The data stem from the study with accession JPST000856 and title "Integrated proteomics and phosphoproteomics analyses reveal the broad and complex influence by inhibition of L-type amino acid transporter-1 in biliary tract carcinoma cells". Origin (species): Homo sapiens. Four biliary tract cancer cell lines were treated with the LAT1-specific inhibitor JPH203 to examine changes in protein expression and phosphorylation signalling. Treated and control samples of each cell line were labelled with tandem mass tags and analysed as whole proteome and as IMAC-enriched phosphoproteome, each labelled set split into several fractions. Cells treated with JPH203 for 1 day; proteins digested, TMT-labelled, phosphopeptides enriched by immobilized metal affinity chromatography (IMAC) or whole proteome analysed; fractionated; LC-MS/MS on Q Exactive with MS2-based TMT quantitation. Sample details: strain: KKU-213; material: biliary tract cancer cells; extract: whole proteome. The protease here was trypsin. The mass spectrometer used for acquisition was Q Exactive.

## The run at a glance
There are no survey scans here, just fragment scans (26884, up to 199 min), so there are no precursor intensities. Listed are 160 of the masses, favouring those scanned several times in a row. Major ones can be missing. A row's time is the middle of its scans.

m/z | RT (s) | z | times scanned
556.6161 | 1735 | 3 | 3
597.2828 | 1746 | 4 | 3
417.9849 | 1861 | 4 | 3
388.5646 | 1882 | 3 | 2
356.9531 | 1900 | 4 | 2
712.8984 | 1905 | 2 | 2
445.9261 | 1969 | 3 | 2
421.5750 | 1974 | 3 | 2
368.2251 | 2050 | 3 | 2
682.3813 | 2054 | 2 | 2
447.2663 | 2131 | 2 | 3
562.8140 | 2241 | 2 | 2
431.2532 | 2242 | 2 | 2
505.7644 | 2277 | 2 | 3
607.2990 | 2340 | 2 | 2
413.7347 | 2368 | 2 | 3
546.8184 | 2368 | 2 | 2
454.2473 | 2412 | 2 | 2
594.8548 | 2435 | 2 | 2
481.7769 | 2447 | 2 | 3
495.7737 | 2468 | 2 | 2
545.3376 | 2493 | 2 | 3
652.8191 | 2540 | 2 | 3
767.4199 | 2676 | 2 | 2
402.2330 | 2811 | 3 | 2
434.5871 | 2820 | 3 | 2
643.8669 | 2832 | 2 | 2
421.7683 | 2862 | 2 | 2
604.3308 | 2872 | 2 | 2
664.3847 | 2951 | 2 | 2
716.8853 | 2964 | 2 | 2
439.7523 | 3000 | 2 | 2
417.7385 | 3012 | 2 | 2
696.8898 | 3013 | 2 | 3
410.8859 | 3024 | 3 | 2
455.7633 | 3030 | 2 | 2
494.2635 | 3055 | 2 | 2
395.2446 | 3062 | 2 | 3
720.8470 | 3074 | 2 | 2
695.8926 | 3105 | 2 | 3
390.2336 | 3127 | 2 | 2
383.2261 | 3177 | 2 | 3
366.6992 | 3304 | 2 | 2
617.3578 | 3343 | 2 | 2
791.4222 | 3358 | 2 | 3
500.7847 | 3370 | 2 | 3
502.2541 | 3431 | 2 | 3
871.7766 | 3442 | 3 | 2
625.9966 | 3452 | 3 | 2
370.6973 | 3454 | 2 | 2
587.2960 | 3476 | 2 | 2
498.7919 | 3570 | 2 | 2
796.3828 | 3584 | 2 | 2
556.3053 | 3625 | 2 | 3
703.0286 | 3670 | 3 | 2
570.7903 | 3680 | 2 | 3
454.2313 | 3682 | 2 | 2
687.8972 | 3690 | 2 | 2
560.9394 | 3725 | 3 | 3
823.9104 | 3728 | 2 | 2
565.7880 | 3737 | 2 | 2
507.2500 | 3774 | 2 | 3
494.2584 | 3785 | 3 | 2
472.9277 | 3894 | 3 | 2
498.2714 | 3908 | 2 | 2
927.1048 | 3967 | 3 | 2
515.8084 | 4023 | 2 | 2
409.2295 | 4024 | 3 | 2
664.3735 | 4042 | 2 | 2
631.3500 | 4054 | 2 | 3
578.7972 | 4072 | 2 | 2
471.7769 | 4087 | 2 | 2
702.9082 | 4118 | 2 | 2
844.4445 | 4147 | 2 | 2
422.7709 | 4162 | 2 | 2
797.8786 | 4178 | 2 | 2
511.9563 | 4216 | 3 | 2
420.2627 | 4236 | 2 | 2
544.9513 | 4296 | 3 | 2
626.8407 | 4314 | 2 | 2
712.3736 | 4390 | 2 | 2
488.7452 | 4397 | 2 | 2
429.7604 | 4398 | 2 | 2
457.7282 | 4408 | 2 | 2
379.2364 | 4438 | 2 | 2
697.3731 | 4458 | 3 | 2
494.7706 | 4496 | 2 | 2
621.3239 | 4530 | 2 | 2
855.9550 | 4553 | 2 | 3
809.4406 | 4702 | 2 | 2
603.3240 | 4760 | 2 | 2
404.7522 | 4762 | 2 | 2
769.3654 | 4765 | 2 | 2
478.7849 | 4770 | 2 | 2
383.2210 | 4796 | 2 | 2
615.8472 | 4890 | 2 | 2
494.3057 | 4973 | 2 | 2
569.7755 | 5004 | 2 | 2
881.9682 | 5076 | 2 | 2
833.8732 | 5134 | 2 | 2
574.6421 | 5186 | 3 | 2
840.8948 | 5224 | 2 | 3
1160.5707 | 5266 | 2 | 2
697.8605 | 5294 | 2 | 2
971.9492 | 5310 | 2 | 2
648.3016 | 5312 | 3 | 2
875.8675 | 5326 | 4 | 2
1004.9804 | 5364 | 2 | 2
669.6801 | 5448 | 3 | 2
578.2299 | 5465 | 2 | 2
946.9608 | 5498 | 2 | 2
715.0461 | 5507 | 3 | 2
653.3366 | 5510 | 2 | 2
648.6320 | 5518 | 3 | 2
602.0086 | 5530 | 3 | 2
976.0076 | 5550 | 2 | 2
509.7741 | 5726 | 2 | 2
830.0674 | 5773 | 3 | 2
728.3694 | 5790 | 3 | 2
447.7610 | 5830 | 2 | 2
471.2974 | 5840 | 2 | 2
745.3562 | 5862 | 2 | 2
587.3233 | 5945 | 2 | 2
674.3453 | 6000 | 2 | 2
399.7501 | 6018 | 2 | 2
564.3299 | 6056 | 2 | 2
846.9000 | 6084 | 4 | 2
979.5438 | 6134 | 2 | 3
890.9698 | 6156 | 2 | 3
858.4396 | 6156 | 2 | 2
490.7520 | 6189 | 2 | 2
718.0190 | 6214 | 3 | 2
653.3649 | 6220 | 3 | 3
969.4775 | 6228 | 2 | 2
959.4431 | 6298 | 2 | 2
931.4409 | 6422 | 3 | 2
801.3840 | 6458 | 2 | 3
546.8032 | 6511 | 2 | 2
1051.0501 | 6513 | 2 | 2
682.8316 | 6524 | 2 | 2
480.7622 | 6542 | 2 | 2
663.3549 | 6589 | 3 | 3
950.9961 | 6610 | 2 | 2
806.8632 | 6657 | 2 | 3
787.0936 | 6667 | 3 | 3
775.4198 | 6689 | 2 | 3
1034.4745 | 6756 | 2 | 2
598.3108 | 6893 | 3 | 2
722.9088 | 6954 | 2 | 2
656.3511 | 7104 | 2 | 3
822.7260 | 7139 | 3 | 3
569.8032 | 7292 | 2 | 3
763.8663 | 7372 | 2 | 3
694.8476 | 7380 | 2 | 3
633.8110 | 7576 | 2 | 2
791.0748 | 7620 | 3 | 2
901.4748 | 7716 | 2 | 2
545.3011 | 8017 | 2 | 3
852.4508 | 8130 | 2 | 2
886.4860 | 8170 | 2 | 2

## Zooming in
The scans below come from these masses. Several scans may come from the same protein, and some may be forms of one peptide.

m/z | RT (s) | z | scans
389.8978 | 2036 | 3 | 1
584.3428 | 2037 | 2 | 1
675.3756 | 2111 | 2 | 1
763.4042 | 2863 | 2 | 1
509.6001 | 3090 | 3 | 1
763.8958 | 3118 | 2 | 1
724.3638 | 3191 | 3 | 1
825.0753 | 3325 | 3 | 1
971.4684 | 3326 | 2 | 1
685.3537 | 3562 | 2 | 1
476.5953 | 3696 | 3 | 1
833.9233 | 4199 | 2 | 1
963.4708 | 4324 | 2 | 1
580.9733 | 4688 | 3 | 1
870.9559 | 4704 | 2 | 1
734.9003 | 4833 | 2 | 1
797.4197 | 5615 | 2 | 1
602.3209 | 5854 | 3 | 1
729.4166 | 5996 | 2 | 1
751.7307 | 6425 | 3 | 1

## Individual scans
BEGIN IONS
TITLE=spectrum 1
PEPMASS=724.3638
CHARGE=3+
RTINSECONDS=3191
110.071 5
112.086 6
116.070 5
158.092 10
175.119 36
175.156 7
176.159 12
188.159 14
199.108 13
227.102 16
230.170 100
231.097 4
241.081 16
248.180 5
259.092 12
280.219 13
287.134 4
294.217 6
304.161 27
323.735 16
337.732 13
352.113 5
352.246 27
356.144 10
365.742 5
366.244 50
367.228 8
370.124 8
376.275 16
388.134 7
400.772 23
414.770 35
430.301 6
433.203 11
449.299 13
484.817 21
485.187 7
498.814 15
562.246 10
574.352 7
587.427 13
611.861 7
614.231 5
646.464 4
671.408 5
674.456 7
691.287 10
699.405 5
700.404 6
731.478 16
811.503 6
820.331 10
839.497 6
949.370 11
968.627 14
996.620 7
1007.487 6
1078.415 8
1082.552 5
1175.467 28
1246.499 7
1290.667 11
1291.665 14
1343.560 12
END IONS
Top candidate: [TMT6plex]-K[TMT6plex]SGPPAPEEEEEEER [0.99]
Source protein: Sister chromatid cohesion protein PDS5 homolog B (PDS5B, Q9NTI5)
Peak identities: {"imm R-NH3": 112.086, "y(1)-NH3": 158.092, "y(1)": 175.119, "internal-PE-CO": 199.108, "internal-PE": 227.102, "intact tag": 230.170, "internal-EE-CO": 231.097, "internal-EE-H2O": 241.081, "internal-EE": 259.092, "y(2)-NH3": 287.134, "b(1)²⁺": 294.217, "y(2)": 304.161, "b(2)²⁺": 337.732, "internal-PEE": 356.144, "b(3)²⁺": 366.244, "internal-EEE-H2O": 370.124, "internal-EEE": 388.134, "b(4)²⁺": 414.770, "y(3)": 433.203, "internal-PEEE": 485.187, "b(6)²⁺": 498.814, "y(4)": 562.246, "b(1)": 587.427, "b(8)²⁺": 611.861, "internal-PEEEE": 614.231, "a(2)": 646.464, "b(2)": 674.456, "y(5)": 691.287, "b(3)": 731.478, "b(4)-NH3": 811.503, "y(6)": 820.331, "y(7)": 949.370, "a(6)": 968.627, "b(6)": 996.620, "y(8)": 1078.415, "y(9)": 1175.467, "y(10)": 1246.499, "y(11)": 1343.560}

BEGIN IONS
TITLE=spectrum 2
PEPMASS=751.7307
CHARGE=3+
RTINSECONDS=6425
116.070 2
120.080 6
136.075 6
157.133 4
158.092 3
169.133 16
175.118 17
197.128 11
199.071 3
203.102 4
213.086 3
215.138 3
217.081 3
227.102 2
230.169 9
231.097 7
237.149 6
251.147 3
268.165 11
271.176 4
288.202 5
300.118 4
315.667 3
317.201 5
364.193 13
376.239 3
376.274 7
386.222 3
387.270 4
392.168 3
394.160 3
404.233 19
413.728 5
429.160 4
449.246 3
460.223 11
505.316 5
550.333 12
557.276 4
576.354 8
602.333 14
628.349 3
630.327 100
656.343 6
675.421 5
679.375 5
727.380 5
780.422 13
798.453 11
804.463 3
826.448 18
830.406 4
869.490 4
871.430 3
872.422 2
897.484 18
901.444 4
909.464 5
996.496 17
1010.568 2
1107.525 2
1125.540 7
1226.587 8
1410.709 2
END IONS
Top candidate: [TMT6plex]-AEAEAEAGSPRPDPREALR at M+2 [0.70]
Source protein: Epiplakin (EPPK1, P58107), if the peptide is right
Peak identities: {"y(1)-NH3": 158.092, "y(1)": 175.118, "intact tag": 230.169, "y(2)-NH3": 271.176, "y(2)": 288.202, "a(4)": 602.333, "b(4)": 630.327, "b(6)": 830.406, "b(7)": 901.444}

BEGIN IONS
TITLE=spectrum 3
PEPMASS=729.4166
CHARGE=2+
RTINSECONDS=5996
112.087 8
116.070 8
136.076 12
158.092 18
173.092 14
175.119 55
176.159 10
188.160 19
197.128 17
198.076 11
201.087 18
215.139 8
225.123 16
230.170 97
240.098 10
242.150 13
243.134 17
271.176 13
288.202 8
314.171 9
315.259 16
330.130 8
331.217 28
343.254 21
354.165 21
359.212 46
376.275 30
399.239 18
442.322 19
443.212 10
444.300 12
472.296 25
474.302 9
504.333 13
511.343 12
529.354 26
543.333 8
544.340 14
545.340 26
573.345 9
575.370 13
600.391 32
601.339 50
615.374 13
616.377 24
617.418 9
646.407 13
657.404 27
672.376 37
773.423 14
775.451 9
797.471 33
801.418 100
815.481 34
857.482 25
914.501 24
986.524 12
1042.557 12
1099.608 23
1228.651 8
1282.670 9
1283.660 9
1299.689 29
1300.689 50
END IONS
Top candidate: [TMT6plex]-ELEAEIQQLR [0.90]
Source protein: Protein diaphanous homolog 2 (DIAPH2, O60879)
Peak identities: {"imm R-NH3": 112.087, "y(1)-NH3": 158.092, "y(1)": 175.119, "intact tag": 230.170, "y(2)-NH3": 271.176, "y(2)": 288.202, "internal-LEA": 314.171, "internal-EAE": 330.130, "a(1)": 331.217, "b(1)": 359.212, "y(3)-NH3": 399.239, "internal-LEAE": 443.212, "a(2)": 444.300, "b(2)": 472.296, "a(3)": 573.345, "b(3)": 601.339, "y(5)": 657.404, "b(4)": 672.376, "a(5)": 773.423, "b(5)": 801.418, "y(7)": 857.482, "b(6)": 914.501, "y(8)": 986.524, "b(7)": 1042.557, "y(9)": 1099.608}

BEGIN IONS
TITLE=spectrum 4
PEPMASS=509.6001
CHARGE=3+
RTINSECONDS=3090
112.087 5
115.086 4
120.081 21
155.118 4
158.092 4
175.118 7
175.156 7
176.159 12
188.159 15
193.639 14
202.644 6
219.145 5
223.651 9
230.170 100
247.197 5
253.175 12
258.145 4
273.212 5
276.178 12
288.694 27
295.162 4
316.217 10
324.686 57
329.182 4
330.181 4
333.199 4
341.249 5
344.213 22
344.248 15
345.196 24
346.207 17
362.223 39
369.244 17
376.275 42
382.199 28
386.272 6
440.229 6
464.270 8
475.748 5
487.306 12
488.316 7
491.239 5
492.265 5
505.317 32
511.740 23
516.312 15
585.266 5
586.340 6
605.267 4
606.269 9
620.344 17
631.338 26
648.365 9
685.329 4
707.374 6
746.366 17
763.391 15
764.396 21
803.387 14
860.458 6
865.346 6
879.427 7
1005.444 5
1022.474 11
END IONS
Top candidate: [TMT6plex]-RFN[Deamidated]DGSDEK[TMT6plex] [0.98]
Source protein: ATP synthase F(1) complex subunit alpha, mitochondrial (ATP5F1A, P25705)
Peak identities: {"imm R-NH3": 112.087, "imm F": 120.081, "b(1)²⁺": 193.639, "intact tag": 230.170, "b(3)²⁺": 324.686, "y(1)": 376.275, "b(4)²⁺": 382.199, "b(1)": 386.272, "y(2)-H2O": 487.306, "y(2)": 505.317, "b(7)²⁺": 511.740, "b(2)-NH3": 516.312, "y(3)": 620.344, "b(3)-NH3": 631.338, "b(3)": 648.365, "y(4)": 707.374, "b(4)-NH3": 746.366, "b(4)": 763.391, "y(5)": 764.396, "b(5)-NH3": 803.387, "y(6)": 879.427, "b(7)-NH3": 1005.444, "b(7)": 1022.474}

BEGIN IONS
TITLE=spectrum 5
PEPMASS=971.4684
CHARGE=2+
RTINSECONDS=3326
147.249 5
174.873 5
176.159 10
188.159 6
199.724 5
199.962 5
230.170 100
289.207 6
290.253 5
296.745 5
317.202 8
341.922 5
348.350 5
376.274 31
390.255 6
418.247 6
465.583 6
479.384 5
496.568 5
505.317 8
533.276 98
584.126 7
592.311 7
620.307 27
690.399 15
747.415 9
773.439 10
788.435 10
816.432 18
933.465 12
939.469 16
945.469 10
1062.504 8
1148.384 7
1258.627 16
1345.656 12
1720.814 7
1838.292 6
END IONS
Top candidate: [TMT6plex]-STDSPVEC[Carbamidomethyl]M[Oxidation]GQEK[TMT6plex] [0.99]
Source protein: Tissue factor (F3, P13726)
Peak identities: {"intact tag": 230.170, "a(1)": 289.207, "b(1)": 317.202, "y(1)": 376.274, "a(2)": 390.255, "b(2)": 418.247, "y(2)": 505.317, "b(3)": 533.276, "a(4)": 592.311, "b(4)": 620.307, "y(4)": 690.399, "a(6)": 788.435, "b(6)": 816.432, "y(6)-CH4SO": 933.465, "precursor-CH4SO²⁺": 939.469, "b(7)": 945.469, "y(7)-CH4SO": 1062.504, "y(9)-CH4SO": 1258.627, "y(10)-CH4SO": 1345.656}

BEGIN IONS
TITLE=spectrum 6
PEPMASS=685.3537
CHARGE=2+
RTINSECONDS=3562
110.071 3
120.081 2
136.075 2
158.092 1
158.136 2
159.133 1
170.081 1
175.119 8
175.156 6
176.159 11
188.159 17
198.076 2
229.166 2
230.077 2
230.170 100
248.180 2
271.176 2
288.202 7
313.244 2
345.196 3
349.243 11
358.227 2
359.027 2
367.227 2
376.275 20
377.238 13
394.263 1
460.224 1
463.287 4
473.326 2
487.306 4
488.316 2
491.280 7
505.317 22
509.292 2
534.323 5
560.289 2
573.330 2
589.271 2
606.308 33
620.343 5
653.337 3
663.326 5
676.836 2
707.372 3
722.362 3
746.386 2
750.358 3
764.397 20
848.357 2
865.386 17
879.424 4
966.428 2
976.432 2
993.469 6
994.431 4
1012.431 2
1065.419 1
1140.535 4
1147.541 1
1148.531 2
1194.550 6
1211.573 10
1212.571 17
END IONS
Against scan 4, this peptide measures about 157.09 Da lighter. Recurring here: scan 4's y(1), y(2), y(3), y(4), y(5) and y(6). Shifted by that mass: scan 4's b(3) to 491.280 (b(2) here), b(4) to 606.308 (b(3) here), b(7) to 865.386 (b(6) here).
Top candidate: [TMT6plex]-FNDGSDEK[TMT6plex] [0.99]
Source protein: ATP synthase F(1) complex subunit alpha, mitochondrial (ATP5F1A, P25705)
Peak identities: {"imm F": 120.081, "internal-ND": 230.077, "intact tag": 230.170, "a(1)": 349.243, "y(1)": 376.275, "b(1)": 377.238, "a(2)": 463.287, "y(2)-H2O": 487.306, "b(2)": 491.280, "y(2)": 505.317, "b(3)": 606.308, "y(3)": 620.343, "b(4)": 663.326, "precursor-NH3²⁺": 676.836, "y(4)": 707.372, "a(5)": 722.362, "y(5)-H2O": 746.386, "b(5)": 750.358, "y(5)": 764.397, "b(6)-NH3": 848.357, "b(6)": 865.386, "y(6)": 879.424, "a(7)": 966.428, "y(7)": 993.469, "b(7)": 994.431}

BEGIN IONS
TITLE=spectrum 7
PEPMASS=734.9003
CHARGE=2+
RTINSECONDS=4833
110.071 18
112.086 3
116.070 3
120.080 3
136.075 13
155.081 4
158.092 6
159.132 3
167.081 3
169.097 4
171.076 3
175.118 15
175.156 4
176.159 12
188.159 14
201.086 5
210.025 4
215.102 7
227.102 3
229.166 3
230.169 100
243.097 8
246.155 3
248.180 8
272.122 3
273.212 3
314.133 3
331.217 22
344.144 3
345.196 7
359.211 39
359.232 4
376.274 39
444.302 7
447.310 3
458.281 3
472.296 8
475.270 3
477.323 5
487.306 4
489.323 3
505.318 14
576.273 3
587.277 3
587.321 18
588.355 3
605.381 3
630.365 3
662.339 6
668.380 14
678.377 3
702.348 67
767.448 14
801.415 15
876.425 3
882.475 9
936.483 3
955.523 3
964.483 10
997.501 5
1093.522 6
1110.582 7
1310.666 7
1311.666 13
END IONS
Top candidate: [TMT6plex]-EIDDVYEK[TMT6plex] [0.99]
Source protein: Inhibitor of growth protein 2 (ING2, Q9H160)
Peak identities: {"imm Y": 136.075, "internal-DV": 215.102, "intact tag": 230.169, "a(1)": 331.217, "internal-IDD": 344.144, "b(1)": 359.211, "y(1)": 376.274, "a(2)": 444.302, "b(2)": 472.296, "y(2)-H2O": 487.306, "y(2)": 505.318, "b(3)": 587.321, "y(3)": 668.380, "b(4)": 702.348, "y(4)": 767.448, "b(5)": 801.415, "y(5)": 882.475, "a(6)": 936.483, "b(6)": 964.483, "y(6)": 997.501, "b(7)": 1093.522, "y(7)": 1110.582}

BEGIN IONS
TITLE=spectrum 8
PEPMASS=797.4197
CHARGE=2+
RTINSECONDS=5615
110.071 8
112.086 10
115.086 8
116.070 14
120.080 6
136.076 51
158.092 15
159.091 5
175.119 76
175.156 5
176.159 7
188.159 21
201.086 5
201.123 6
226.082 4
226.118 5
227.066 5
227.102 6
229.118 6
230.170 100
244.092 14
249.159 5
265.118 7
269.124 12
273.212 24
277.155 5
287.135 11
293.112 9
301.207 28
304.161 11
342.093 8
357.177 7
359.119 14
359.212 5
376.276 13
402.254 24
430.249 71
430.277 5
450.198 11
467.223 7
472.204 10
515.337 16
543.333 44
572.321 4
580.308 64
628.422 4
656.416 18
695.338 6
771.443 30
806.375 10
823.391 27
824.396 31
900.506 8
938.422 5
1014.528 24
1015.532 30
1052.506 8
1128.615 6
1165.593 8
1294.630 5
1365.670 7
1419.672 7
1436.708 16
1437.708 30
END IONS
Top candidate: [TMT6plex]-AEIIDQDLYER [0.99]
Source protein: Epiplakin (EPPK1, P58107)
Peak identities: {"imm R-NH3": 112.086, "imm Y": 136.076, "y(1)-NH3": 158.092, "y(1)": 175.119, "internal-ID-CO": 201.123, "internal-ID": 229.118, "intact tag": 230.170, "internal-DQ": 244.092, "internal-LY-CO": 249.159, "internal-YE-CO": 265.118, "a(1)": 273.212, "internal-LY": 277.155, "y(2)-NH3": 287.135, "internal-YE": 293.112, "b(1)": 301.207, "y(2)": 304.161, "internal-IDQ": 357.177, "internal-DQD": 359.119, "a(2)": 402.254, "b(2)": 430.249, "y(3)-NH3": 450.198, "y(3)": 467.223, "internal-IDQD": 472.204, "a(3)": 515.337, "b(3)": 543.333, "y(4)": 580.308, "a(4)": 628.422, "b(4)": 656.416, "y(5)": 695.338, "b(5)": 771.443, "y(6)": 823.391, "y(7)": 938.422, "b(7)": 1014.528, "b(7) 13C": 1015.532}

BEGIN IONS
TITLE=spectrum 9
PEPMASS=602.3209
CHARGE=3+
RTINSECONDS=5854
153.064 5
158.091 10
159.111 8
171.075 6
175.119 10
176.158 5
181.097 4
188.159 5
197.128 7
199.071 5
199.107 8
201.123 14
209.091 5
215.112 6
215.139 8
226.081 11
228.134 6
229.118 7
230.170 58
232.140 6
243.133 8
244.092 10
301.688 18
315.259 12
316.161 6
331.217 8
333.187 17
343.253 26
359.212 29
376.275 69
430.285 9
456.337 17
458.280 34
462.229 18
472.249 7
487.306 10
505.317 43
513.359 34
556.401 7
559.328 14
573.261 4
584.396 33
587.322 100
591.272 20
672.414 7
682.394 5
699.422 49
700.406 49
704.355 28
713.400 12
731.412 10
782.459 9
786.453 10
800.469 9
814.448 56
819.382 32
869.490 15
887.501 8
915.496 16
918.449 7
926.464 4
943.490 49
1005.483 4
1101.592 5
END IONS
Top candidate: [TMT6plex]-ILGADTSVDLEETGR [0.99]
Source protein: ATP synthase F(1) complex subunit alpha, mitochondrial (ATP5F1A, P25705)
Peak identities: {"y(1)-NH3": 158.091, "y(1)": 175.119, "y(2)-NH3": 215.112, "intact tag": 230.170, "y(2)": 232.140, "internal-GAD": 244.092, "a(1)": 315.259, "y(3)-NH3": 316.161, "y(3)": 333.187, "b(1)": 343.253, "b(2)": 456.337, "y(4)": 462.229, "b(3)": 513.359, "a(4)": 556.401, "y(5)-H2O": 573.261, "b(4)": 584.396, "y(5)": 591.272, "b(5)": 699.422, "y(6)": 704.355, "b(6)-H2O": 782.459, "b(6)": 800.469, "y(7)": 819.382, "b(7)-H2O": 869.490, "b(7)": 887.501, "y(8)": 918.449, "y(9)": 1005.483, "b(9)": 1101.592}

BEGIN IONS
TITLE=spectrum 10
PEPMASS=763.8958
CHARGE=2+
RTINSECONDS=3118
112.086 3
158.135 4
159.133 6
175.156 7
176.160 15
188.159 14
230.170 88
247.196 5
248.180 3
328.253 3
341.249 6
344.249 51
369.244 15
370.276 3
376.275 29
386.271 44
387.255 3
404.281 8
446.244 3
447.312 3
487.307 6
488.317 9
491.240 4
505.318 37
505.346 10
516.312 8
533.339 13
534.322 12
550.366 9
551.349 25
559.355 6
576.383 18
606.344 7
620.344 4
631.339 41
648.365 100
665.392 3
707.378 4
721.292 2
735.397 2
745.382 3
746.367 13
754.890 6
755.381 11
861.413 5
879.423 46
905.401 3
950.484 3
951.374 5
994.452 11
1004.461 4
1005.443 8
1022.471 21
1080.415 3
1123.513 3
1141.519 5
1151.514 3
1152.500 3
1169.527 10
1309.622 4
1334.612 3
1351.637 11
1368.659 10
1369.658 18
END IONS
The same neutral mass as scan 4, at another charge and at about the same time. Recurring here: that scan's b(1), b(3), b(7), y(1), y(2), y(3), y(4) and y(6).
Top candidate: [TMT6plex]-RFN[Deamidated]DGSDEK[TMT6plex] [0.99]
Source protein: ATP synthase F(1) complex subunit alpha, mitochondrial (ATP5F1A, P25705)
Peak identities: {"imm R-NH3": 112.086, "intact tag": 230.170, "y(1)": 376.275, "b(1)": 386.271, "y(2)-H2O": 487.307, "y(2)": 505.318, "a(2)": 505.346, "b(2)-NH3": 516.312, "b(2)": 533.339, "y(3)": 620.344, "b(3)-NH3": 631.339, "b(3)": 648.365, "y(4)": 707.378, "b(4)-H2O": 745.382, "b(4)-NH3": 746.367, "precursor-H2O²⁺": 754.890, "precursor-NH3²⁺": 755.381, "y(6)-H2O": 861.413, "y(6)": 879.423, "y(7)": 994.452, "b(7)-H2O": 1004.461, "b(7)-NH3": 1005.443, "b(7)": 1022.471, "y(8)-H2O": 1123.513, "y(8)": 1141.519, "b(8)": 1151.514}

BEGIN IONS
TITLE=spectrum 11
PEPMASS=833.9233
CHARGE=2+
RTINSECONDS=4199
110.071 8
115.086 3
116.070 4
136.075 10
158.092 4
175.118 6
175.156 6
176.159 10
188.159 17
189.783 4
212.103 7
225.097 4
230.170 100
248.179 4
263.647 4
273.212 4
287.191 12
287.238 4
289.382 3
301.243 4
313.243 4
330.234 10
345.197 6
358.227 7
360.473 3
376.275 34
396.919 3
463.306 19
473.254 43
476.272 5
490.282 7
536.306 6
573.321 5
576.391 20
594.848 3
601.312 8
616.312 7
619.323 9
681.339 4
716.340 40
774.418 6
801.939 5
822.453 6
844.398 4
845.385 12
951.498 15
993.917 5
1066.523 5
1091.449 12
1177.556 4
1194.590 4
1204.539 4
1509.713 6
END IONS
Top candidate: [TMT6plex]-GADQN[Deamidated]EMDISK[TMT6plex] [0.99]
Source protein: Nucleosome-remodeling factor subunit BPTF (BPTF, Q12830)
Peak identities: {"intact tag": 230.170, "b(1)": 287.191, "a(2)": 330.234, "b(2)": 358.227, "y(1)": 376.275, "y(2)": 463.306, "b(3)": 473.254, "a(4)": 573.321, "y(3)": 576.391, "b(4)": 601.312, "b(5)": 716.340, "y(5)": 822.453, "b(6)": 845.385, "y(6)": 951.498, "y(7)": 1066.523, "b(8)": 1091.449, "y(8)-NH3": 1177.556, "y(8)": 1194.590, "b(9)": 1204.539}

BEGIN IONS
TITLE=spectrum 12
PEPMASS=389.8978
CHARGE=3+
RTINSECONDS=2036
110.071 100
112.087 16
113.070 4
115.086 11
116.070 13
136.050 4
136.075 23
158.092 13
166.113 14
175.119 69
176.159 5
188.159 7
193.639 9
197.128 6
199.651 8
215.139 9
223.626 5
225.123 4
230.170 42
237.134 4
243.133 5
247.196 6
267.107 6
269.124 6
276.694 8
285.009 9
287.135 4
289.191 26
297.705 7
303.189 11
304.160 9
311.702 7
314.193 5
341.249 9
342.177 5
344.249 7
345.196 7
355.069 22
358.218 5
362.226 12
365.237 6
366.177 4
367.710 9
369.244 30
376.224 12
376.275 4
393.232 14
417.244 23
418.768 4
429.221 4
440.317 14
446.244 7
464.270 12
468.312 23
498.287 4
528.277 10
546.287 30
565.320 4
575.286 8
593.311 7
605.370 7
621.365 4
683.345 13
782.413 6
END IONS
Top candidate: [TMT6plex]-RVHELER [0.99]
Source protein: Dehydrogenase/reductase SDR family member 7 (DHRS7, Q9Y394)
Peak identities: {"imm H": 110.071, "imm R-NH3": 112.087, "y(1)-NH3": 158.092, "y(1)": 175.119, "b(1)²⁺": 193.639, "internal-EL-CO": 215.139, "internal-EL-H2O": 225.123, "intact tag": 230.170, "internal-VH": 237.134, "internal-EL": 243.133, "internal-HE": 267.107, "y(2)-NH3": 287.135, "b(3)-NH3²⁺": 303.189, "y(2)": 304.160, "b(3)²⁺": 311.702, "y(5)²⁺": 342.177, "internal-VHE": 366.177, "b(4)-NH3²⁺": 367.710, "b(4)²⁺": 376.224, "y(3)": 417.244, "b(2)-NH3": 468.312, "y(4)-H2O": 528.277, "y(4)": 546.287, "b(3)-NH3": 605.370, "y(5)": 683.345, "y(6)": 782.413}

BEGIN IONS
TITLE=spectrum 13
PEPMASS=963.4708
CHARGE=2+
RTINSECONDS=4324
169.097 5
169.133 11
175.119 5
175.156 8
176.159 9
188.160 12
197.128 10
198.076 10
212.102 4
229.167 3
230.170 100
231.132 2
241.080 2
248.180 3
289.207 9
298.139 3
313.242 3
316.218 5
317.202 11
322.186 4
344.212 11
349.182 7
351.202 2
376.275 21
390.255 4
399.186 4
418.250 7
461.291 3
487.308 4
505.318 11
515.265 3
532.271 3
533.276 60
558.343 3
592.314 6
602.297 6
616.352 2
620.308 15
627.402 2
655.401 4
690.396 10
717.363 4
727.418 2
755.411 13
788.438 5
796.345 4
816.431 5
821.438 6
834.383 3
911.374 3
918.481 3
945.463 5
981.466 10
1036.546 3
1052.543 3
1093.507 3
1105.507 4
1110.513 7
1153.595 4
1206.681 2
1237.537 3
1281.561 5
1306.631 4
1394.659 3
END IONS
Against scan 5, this peptide measures about 16.00 Da lighter. The peaks in common include scan 5's b(1), b(2), b(3), b(4), b(6), y(1), y(2) and y(4).
Top candidate: [TMT6plex]-STDSPVEC[Carbamidomethyl]MGQEK[TMT6plex] [0.99]
Source protein: Tissue factor (F3, P13726)
Peak identities: {"internal-PV-CO": 169.133, "internal-PV": 197.128, "intact tag": 230.170, "a(1)": 289.207, "b(1)": 317.202, "y(1)": 376.275, "a(2)": 390.255, "internal-DSPV": 399.186, "b(2)": 418.250, "y(2)-H2O": 487.308, "y(2)": 505.318, "b(3)-H2O": 515.265, "b(3)": 533.276, "a(4)": 592.314, "b(4)-H2O": 602.297, "y(3)-NH3": 616.352, "b(4)": 620.308, "y(4)": 690.396, "b(5)": 717.363, "a(6)": 788.438, "b(6)": 816.431, "y(5)": 821.438, "y(6)": 981.466, "b(8)": 1105.507, "y(7)": 1110.513, "y(9)": 1306.631}

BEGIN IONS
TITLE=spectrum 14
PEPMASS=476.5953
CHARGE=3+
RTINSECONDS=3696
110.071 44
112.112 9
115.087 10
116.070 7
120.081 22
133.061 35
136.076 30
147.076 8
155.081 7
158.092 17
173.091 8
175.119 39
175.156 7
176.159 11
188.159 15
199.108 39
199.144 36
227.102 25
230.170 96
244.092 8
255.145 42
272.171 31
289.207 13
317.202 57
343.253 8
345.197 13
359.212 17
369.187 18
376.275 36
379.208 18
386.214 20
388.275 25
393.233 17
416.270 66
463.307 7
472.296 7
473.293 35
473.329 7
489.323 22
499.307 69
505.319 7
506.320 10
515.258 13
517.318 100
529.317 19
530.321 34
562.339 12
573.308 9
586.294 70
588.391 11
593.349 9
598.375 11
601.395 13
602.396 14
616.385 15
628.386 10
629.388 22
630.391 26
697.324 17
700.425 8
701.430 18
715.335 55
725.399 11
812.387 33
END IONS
Top candidate: [TMT6plex]-SVTVPEAENPR [0.99]
Source protein: Zinc finger CCCH domain-containing protein 11A (ZC3H11A, O75152) (or a close relative)
Peak identities: {"y(1)-NH3": 158.092, "y(1)": 175.119, "internal-PE-CO": 199.108, "internal-PE": 227.102, "intact tag": 230.170, "internal-EN": 244.092, "y(2)-NH3": 255.145, "y(2)": 272.171, "a(1)": 289.207, "b(1)": 317.202, "y(3)-NH3": 369.187, "y(3)": 386.214, "a(2)": 388.275, "b(2)": 416.270, "a(3)": 489.323, "b(3)-H2O": 499.307, "y(4)": 515.258, "b(3)": 517.318, "y(5)": 586.294, "a(4)": 588.391, "b(4)-H2O": 598.375, "b(4)": 616.385, "y(6)-H2O": 697.324, "y(6)": 715.335, "y(7)": 812.387}

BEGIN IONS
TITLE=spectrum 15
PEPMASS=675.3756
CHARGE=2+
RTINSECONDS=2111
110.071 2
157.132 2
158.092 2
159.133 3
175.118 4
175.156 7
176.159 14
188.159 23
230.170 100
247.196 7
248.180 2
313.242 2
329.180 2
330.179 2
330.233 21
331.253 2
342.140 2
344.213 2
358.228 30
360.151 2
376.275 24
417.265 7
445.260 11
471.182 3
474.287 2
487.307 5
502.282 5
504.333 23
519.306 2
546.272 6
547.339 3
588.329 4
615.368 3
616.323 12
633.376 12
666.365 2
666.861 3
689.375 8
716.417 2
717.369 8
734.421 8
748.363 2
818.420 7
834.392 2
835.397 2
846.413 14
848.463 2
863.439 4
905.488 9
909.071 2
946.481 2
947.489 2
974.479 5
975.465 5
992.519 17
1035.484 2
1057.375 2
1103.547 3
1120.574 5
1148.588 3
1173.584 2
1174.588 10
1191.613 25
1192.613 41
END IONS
Top candidate: [TMT6plex]-QSGNTEQK[TMT6plex] [0.99]
Source protein: Sister chromatid cohesion protein PDS5 homolog B (PDS5B, Q9NTI5)
Peak identities: {"intact tag": 230.170, "a(1)": 330.233, "b(1)": 358.228, "internal-SGNT": 360.151, "y(1)": 376.275, "a(2)": 417.265, "b(2)": 445.260, "a(3)": 474.287, "y(2)-NH3": 487.307, "b(3)": 502.282, "y(2)": 504.333, "a(4)": 588.329, "y(3)-H2O": 615.368, "b(4)": 616.323, "y(3)": 633.376, "precursor-H2O²⁺": 666.365, "precursor-NH3²⁺": 666.861, "a(5)": 689.375, "y(4)-H2O": 716.417, "b(5)": 717.369, "y(4)": 734.421, "a(6)": 818.420, "b(6)": 846.413, "y(5)": 848.463, "y(6)": 905.488, "a(7)": 946.481, "a(7) 13C": 947.489, "b(7)": 974.479, "y(7)": 992.519}

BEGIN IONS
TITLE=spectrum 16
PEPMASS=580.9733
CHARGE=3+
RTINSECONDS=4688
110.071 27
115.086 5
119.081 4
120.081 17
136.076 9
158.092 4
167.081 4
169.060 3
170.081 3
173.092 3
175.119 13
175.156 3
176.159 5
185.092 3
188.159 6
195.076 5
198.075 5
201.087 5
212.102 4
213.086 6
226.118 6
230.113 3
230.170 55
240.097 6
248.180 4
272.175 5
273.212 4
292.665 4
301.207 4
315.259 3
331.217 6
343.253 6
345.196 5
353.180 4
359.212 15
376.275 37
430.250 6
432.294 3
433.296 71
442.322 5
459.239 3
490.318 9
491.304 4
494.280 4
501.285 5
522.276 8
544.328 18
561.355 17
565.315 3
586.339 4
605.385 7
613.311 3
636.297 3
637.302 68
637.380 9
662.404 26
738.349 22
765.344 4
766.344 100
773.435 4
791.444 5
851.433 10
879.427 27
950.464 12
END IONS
Top candidate: [TMT6plex]-EYDELAETQGK[TMT6plex] [0.99]
Source protein: Lysine-specific histone demethylase 1A (KDM1A, O60341)
Peak identities: {"imm Y": 136.076, "internal-AE-CO": 173.092, "internal-AE": 201.087, "internal-TQ-H2O": 212.102, "internal-TQ": 230.113, "intact tag": 230.170, "a(1)": 331.217, "b(1)": 359.212, "y(1)": 376.275, "y(2)": 433.296, "a(2)": 494.280, "b(2)": 522.276, "y(3)-NH3": 544.328, "y(3)": 561.355, "b(3)": 637.302, "y(4)": 662.404, "a(4)": 738.349, "b(4)": 766.344, "y(5)-H2O": 773.435, "y(5)": 791.444, "a(5)": 851.433, "b(5)": 879.427, "b(6)": 950.464}

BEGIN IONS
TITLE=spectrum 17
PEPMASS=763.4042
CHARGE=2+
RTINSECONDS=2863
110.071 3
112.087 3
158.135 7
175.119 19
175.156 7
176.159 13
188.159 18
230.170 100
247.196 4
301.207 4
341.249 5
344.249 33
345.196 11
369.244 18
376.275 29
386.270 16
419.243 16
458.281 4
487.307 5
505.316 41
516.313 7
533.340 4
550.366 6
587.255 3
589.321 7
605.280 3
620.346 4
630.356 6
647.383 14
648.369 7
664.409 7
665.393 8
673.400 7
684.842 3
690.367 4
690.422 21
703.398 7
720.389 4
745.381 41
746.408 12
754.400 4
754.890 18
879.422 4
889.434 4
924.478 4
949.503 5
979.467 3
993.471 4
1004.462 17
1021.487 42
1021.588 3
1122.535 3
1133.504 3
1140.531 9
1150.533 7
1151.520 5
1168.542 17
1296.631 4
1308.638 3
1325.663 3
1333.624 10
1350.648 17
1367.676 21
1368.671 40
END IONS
Relative to scan 10, the neutral mass is about 0.98 Da lighter. The peaks in common include scan 10's b(1), b(2), y(1), y(2), y(3) and y(6). Shifted by that mass: that scan's b(3) to 647.383, b(7) to 1021.487, b(8) to 1150.533, y(7) to 993.471, y(8) to 1140.531.
Top candidate: [TMT6plex]-RFNDGSDEK[TMT6plex] [0.99]
Source protein: ATP synthase F(1) complex subunit alpha, mitochondrial (ATP5F1A, P25705)
Peak identities: {"imm R-NH3": 112.087, "intact tag": 230.170, "y(1)": 376.275, "b(1)": 386.270, "y(2)-H2O": 487.307, "y(2)": 505.316, "b(2)-NH3": 516.313, "b(2)": 533.340, "y(3)": 620.346, "b(3)-NH3": 630.356, "b(3)": 647.383, "b(4)-NH3": 745.381, "precursor-H2O²⁺": 754.400, "precursor-NH3²⁺": 754.890, "y(6)": 879.422, "b(6)-NH3": 889.434, "y(7)": 993.471, "b(7)-NH3": 1004.462, "b(7)": 1021.487, "y(8)-H2O": 1122.535, "b(8)-NH3": 1133.504, "y(8)": 1140.531, "b(8)": 1150.533}

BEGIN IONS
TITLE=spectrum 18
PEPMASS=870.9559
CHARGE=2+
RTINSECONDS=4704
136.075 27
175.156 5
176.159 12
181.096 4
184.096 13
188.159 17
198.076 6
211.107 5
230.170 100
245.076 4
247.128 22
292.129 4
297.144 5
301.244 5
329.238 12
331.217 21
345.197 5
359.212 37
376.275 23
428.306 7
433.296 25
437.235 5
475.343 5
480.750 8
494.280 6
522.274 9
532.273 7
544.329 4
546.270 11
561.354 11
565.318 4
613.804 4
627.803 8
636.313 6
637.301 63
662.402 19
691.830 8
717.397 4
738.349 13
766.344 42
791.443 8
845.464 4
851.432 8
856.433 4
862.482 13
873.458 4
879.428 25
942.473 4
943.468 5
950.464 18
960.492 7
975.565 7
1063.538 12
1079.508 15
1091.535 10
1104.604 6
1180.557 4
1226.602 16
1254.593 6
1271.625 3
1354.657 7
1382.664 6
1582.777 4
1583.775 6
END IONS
The same neutral mass as scan 16, at another charge and at about the same time. Recurring here: that scan's b(4), b(5), b(6), y(1), y(2), y(3), y(4) and y(5).
Top candidate: [TMT6plex]-EYDELAETQGK[TMT6plex] [0.99]
Source protein: Lysine-specific histone demethylase 1A (KDM1A, O60341)
Peak identities: {"imm Y": 136.075, "intact tag": 230.170, "internal-DE": 245.076, "a(1)": 331.217, "b(1)": 359.212, "y(1)": 376.275, "y(2)": 433.296, "a(2)": 494.280, "b(2)": 522.274, "y(3)-NH3": 544.329, "y(3)": 561.354, "b(3)": 637.301, "y(4)": 662.402, "a(4)": 738.349, "b(4)": 766.344, "y(5)": 791.443, "a(5)": 851.432, "y(6)": 862.482, "b(5)": 879.428, "b(6)": 950.464, "y(7)": 975.565, "b(7)": 1079.508, "y(8)": 1104.604, "b(8)": 1180.557}

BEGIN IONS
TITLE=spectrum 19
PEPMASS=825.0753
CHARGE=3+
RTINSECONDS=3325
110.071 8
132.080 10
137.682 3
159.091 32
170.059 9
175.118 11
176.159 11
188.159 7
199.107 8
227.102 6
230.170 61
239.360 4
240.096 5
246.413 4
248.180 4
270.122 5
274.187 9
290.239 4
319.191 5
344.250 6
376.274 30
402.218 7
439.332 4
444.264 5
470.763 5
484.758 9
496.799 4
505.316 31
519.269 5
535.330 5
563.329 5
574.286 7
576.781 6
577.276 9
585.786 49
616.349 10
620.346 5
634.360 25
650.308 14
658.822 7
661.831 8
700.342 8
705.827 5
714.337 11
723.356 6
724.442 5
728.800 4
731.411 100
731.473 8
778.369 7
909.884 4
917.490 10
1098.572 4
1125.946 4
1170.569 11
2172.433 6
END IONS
Top candidate: [TMT6plex]-RGHTASESDEQQWPEEK[TMT6plex] at M+1 [0.99]
Source protein: Sister chromatid cohesion protein PDS5 homolog B (PDS5B, Q9NTI5)
Peak identities: {"imm H": 110.071, "imm W": 159.091, "internal-PE-CO": 199.107, "internal-PE": 227.102, "intact tag": 230.170, "y(1)": 376.274, "b(7)²⁺": 484.758, "y(2)": 505.316, "b(8)-H2O²⁺": 519.269, "b(3)-NH3": 563.329, "b(9)-H2O²⁺": 576.781, "b(9)-NH3²⁺": 577.276, "b(9)²⁺": 585.786, "y(3)-H2O": 616.349, "y(3)": 634.360, "b(10)²⁺": 650.308, "y(9)-H2O²⁺": 700.342, "b(11)-NH3²⁺": 705.827, "b(11)²⁺": 714.337, "y(4)": 731.411, "b(12)²⁺": 778.369, "y(5)": 917.490, "b(9)": 1170.569}

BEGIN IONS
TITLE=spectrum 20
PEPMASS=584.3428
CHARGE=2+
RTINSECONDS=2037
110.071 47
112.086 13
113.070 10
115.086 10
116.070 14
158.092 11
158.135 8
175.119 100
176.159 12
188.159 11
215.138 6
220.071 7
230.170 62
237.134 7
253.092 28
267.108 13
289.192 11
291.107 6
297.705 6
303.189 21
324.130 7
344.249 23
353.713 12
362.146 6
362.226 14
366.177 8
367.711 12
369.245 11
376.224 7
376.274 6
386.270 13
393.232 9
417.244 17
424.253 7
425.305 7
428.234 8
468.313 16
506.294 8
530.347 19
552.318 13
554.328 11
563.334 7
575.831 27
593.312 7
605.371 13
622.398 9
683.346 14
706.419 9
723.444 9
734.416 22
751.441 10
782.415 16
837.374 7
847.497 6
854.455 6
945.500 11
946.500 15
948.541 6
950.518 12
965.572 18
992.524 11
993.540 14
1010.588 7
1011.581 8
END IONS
Same neutral mass as scan 12, at another charge and at about the same time. The peaks in common include scan 12's b(4)²⁺, y(1), y(3), y(5) and y(6).
Top candidate: [TMT6plex]-RVHELER [0.95]
Source protein: Dehydrogenase/reductase SDR family member 7 (DHRS7, Q9Y394)
Peak identities: {"imm H": 110.071, "imm R-NH3": 112.086, "y(1)-NH3": 158.092, "y(1)": 175.119, "intact tag": 230.170, "internal-VHE": 366.177, "b(4)-NH3²⁺": 367.711, "b(4)²⁺": 376.224, "b(1)": 386.270, "y(3)": 417.244, "b(5)-NH3²⁺": 424.253, "b(2)-NH3": 468.313, "precursor-NH3²⁺": 575.831, "b(3)-NH3": 605.371, "b(3)": 622.398, "y(5)": 683.346, "a(4)": 723.444, "b(4)-NH3": 734.416, "b(4)": 751.441, "y(6)": 782.415, "b(5)-NH3": 847.497}

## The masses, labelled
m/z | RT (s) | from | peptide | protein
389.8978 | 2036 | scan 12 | [TMT6plex]-RVHELER | DHRS7
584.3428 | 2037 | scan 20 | [TMT6plex]-RVHELER | DHRS7
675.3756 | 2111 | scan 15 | [TMT6plex]-QSGNTEQK[TMT6plex] | PDS5B
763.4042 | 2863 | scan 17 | [TMT6plex]-RFNDGSDEK[TMT6plex] | ATP5F1A
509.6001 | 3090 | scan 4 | [TMT6plex]-RFN[Deamidated]DGSDEK[TMT6plex] | ATP5F1A
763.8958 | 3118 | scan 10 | [TMT6plex]-RFN[Deamidated]DGSDEK[TMT6plex] | ATP5F1A
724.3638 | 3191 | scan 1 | [TMT6plex]-K[TMT6plex]SGPPAPEEEEEEER | PDS5B
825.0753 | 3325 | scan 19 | [TMT6plex]-RGHTASESDEQQWPEEK[TMT6plex] at M+1 | PDS5B
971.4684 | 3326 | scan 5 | [TMT6plex]-STDSPVEC[Carbamidomethyl]M[Oxidation]GQEK[TMT6plex] | F3
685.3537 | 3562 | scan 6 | [TMT6plex]-FNDGSDEK[TMT6plex] | ATP5F1A
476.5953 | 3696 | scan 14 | [TMT6plex]-SVTVPEAENPR | ZC3H11A (or a close relative)
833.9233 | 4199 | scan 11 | [TMT6plex]-GADQN[Deamidated]EMDISK[TMT6plex] | BPTF
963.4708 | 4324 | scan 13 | [TMT6plex]-STDSPVEC[Carbamidomethyl]MGQEK[TMT6plex] | F3
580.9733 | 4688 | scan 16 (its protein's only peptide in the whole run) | [TMT6plex]-EYDELAETQGK[TMT6plex] | KDM1A (rests on one peptide)
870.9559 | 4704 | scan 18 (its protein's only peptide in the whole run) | [TMT6plex]-EYDELAETQGK[TMT6plex] | KDM1A (rests on one peptide)
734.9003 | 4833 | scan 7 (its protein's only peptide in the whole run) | [TMT6plex]-EIDDVYEK[TMT6plex] | ING2 (rests on one peptide)
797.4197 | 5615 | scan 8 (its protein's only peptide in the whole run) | [TMT6plex]-AEIIDQDLYER | EPPK1 (rests on one peptide)
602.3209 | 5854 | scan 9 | [TMT6plex]-ILGADTSVDLEETGR | ATP5F1A
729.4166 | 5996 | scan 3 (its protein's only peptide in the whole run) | [TMT6plex]-ELEAEIQQLR | DIAPH2 (rests on one peptide)
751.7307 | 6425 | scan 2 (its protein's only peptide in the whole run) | [TMT6plex]-AEAEAEAGSPRPDPREALR at M+2 (uncertain) | EPPK1, if the peptide is right (rests on one peptide)

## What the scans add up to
- Scans 1, 15 and 19: 3 peptides of Sister chromatid cohesion protein PDS5 homolog B (PDS5B, Q9NTI5). These scans cover residues 1252-1268 and 1318-1340 of its 1447 residues.
- Scans 4, 6, 9, 10 and 17: 3 peptides of ATP synthase F(1) complex subunit alpha, mitochondrial (ATP5F1A, P25705). These scans cover residues 59-73 and 231-239 of its 553 residues.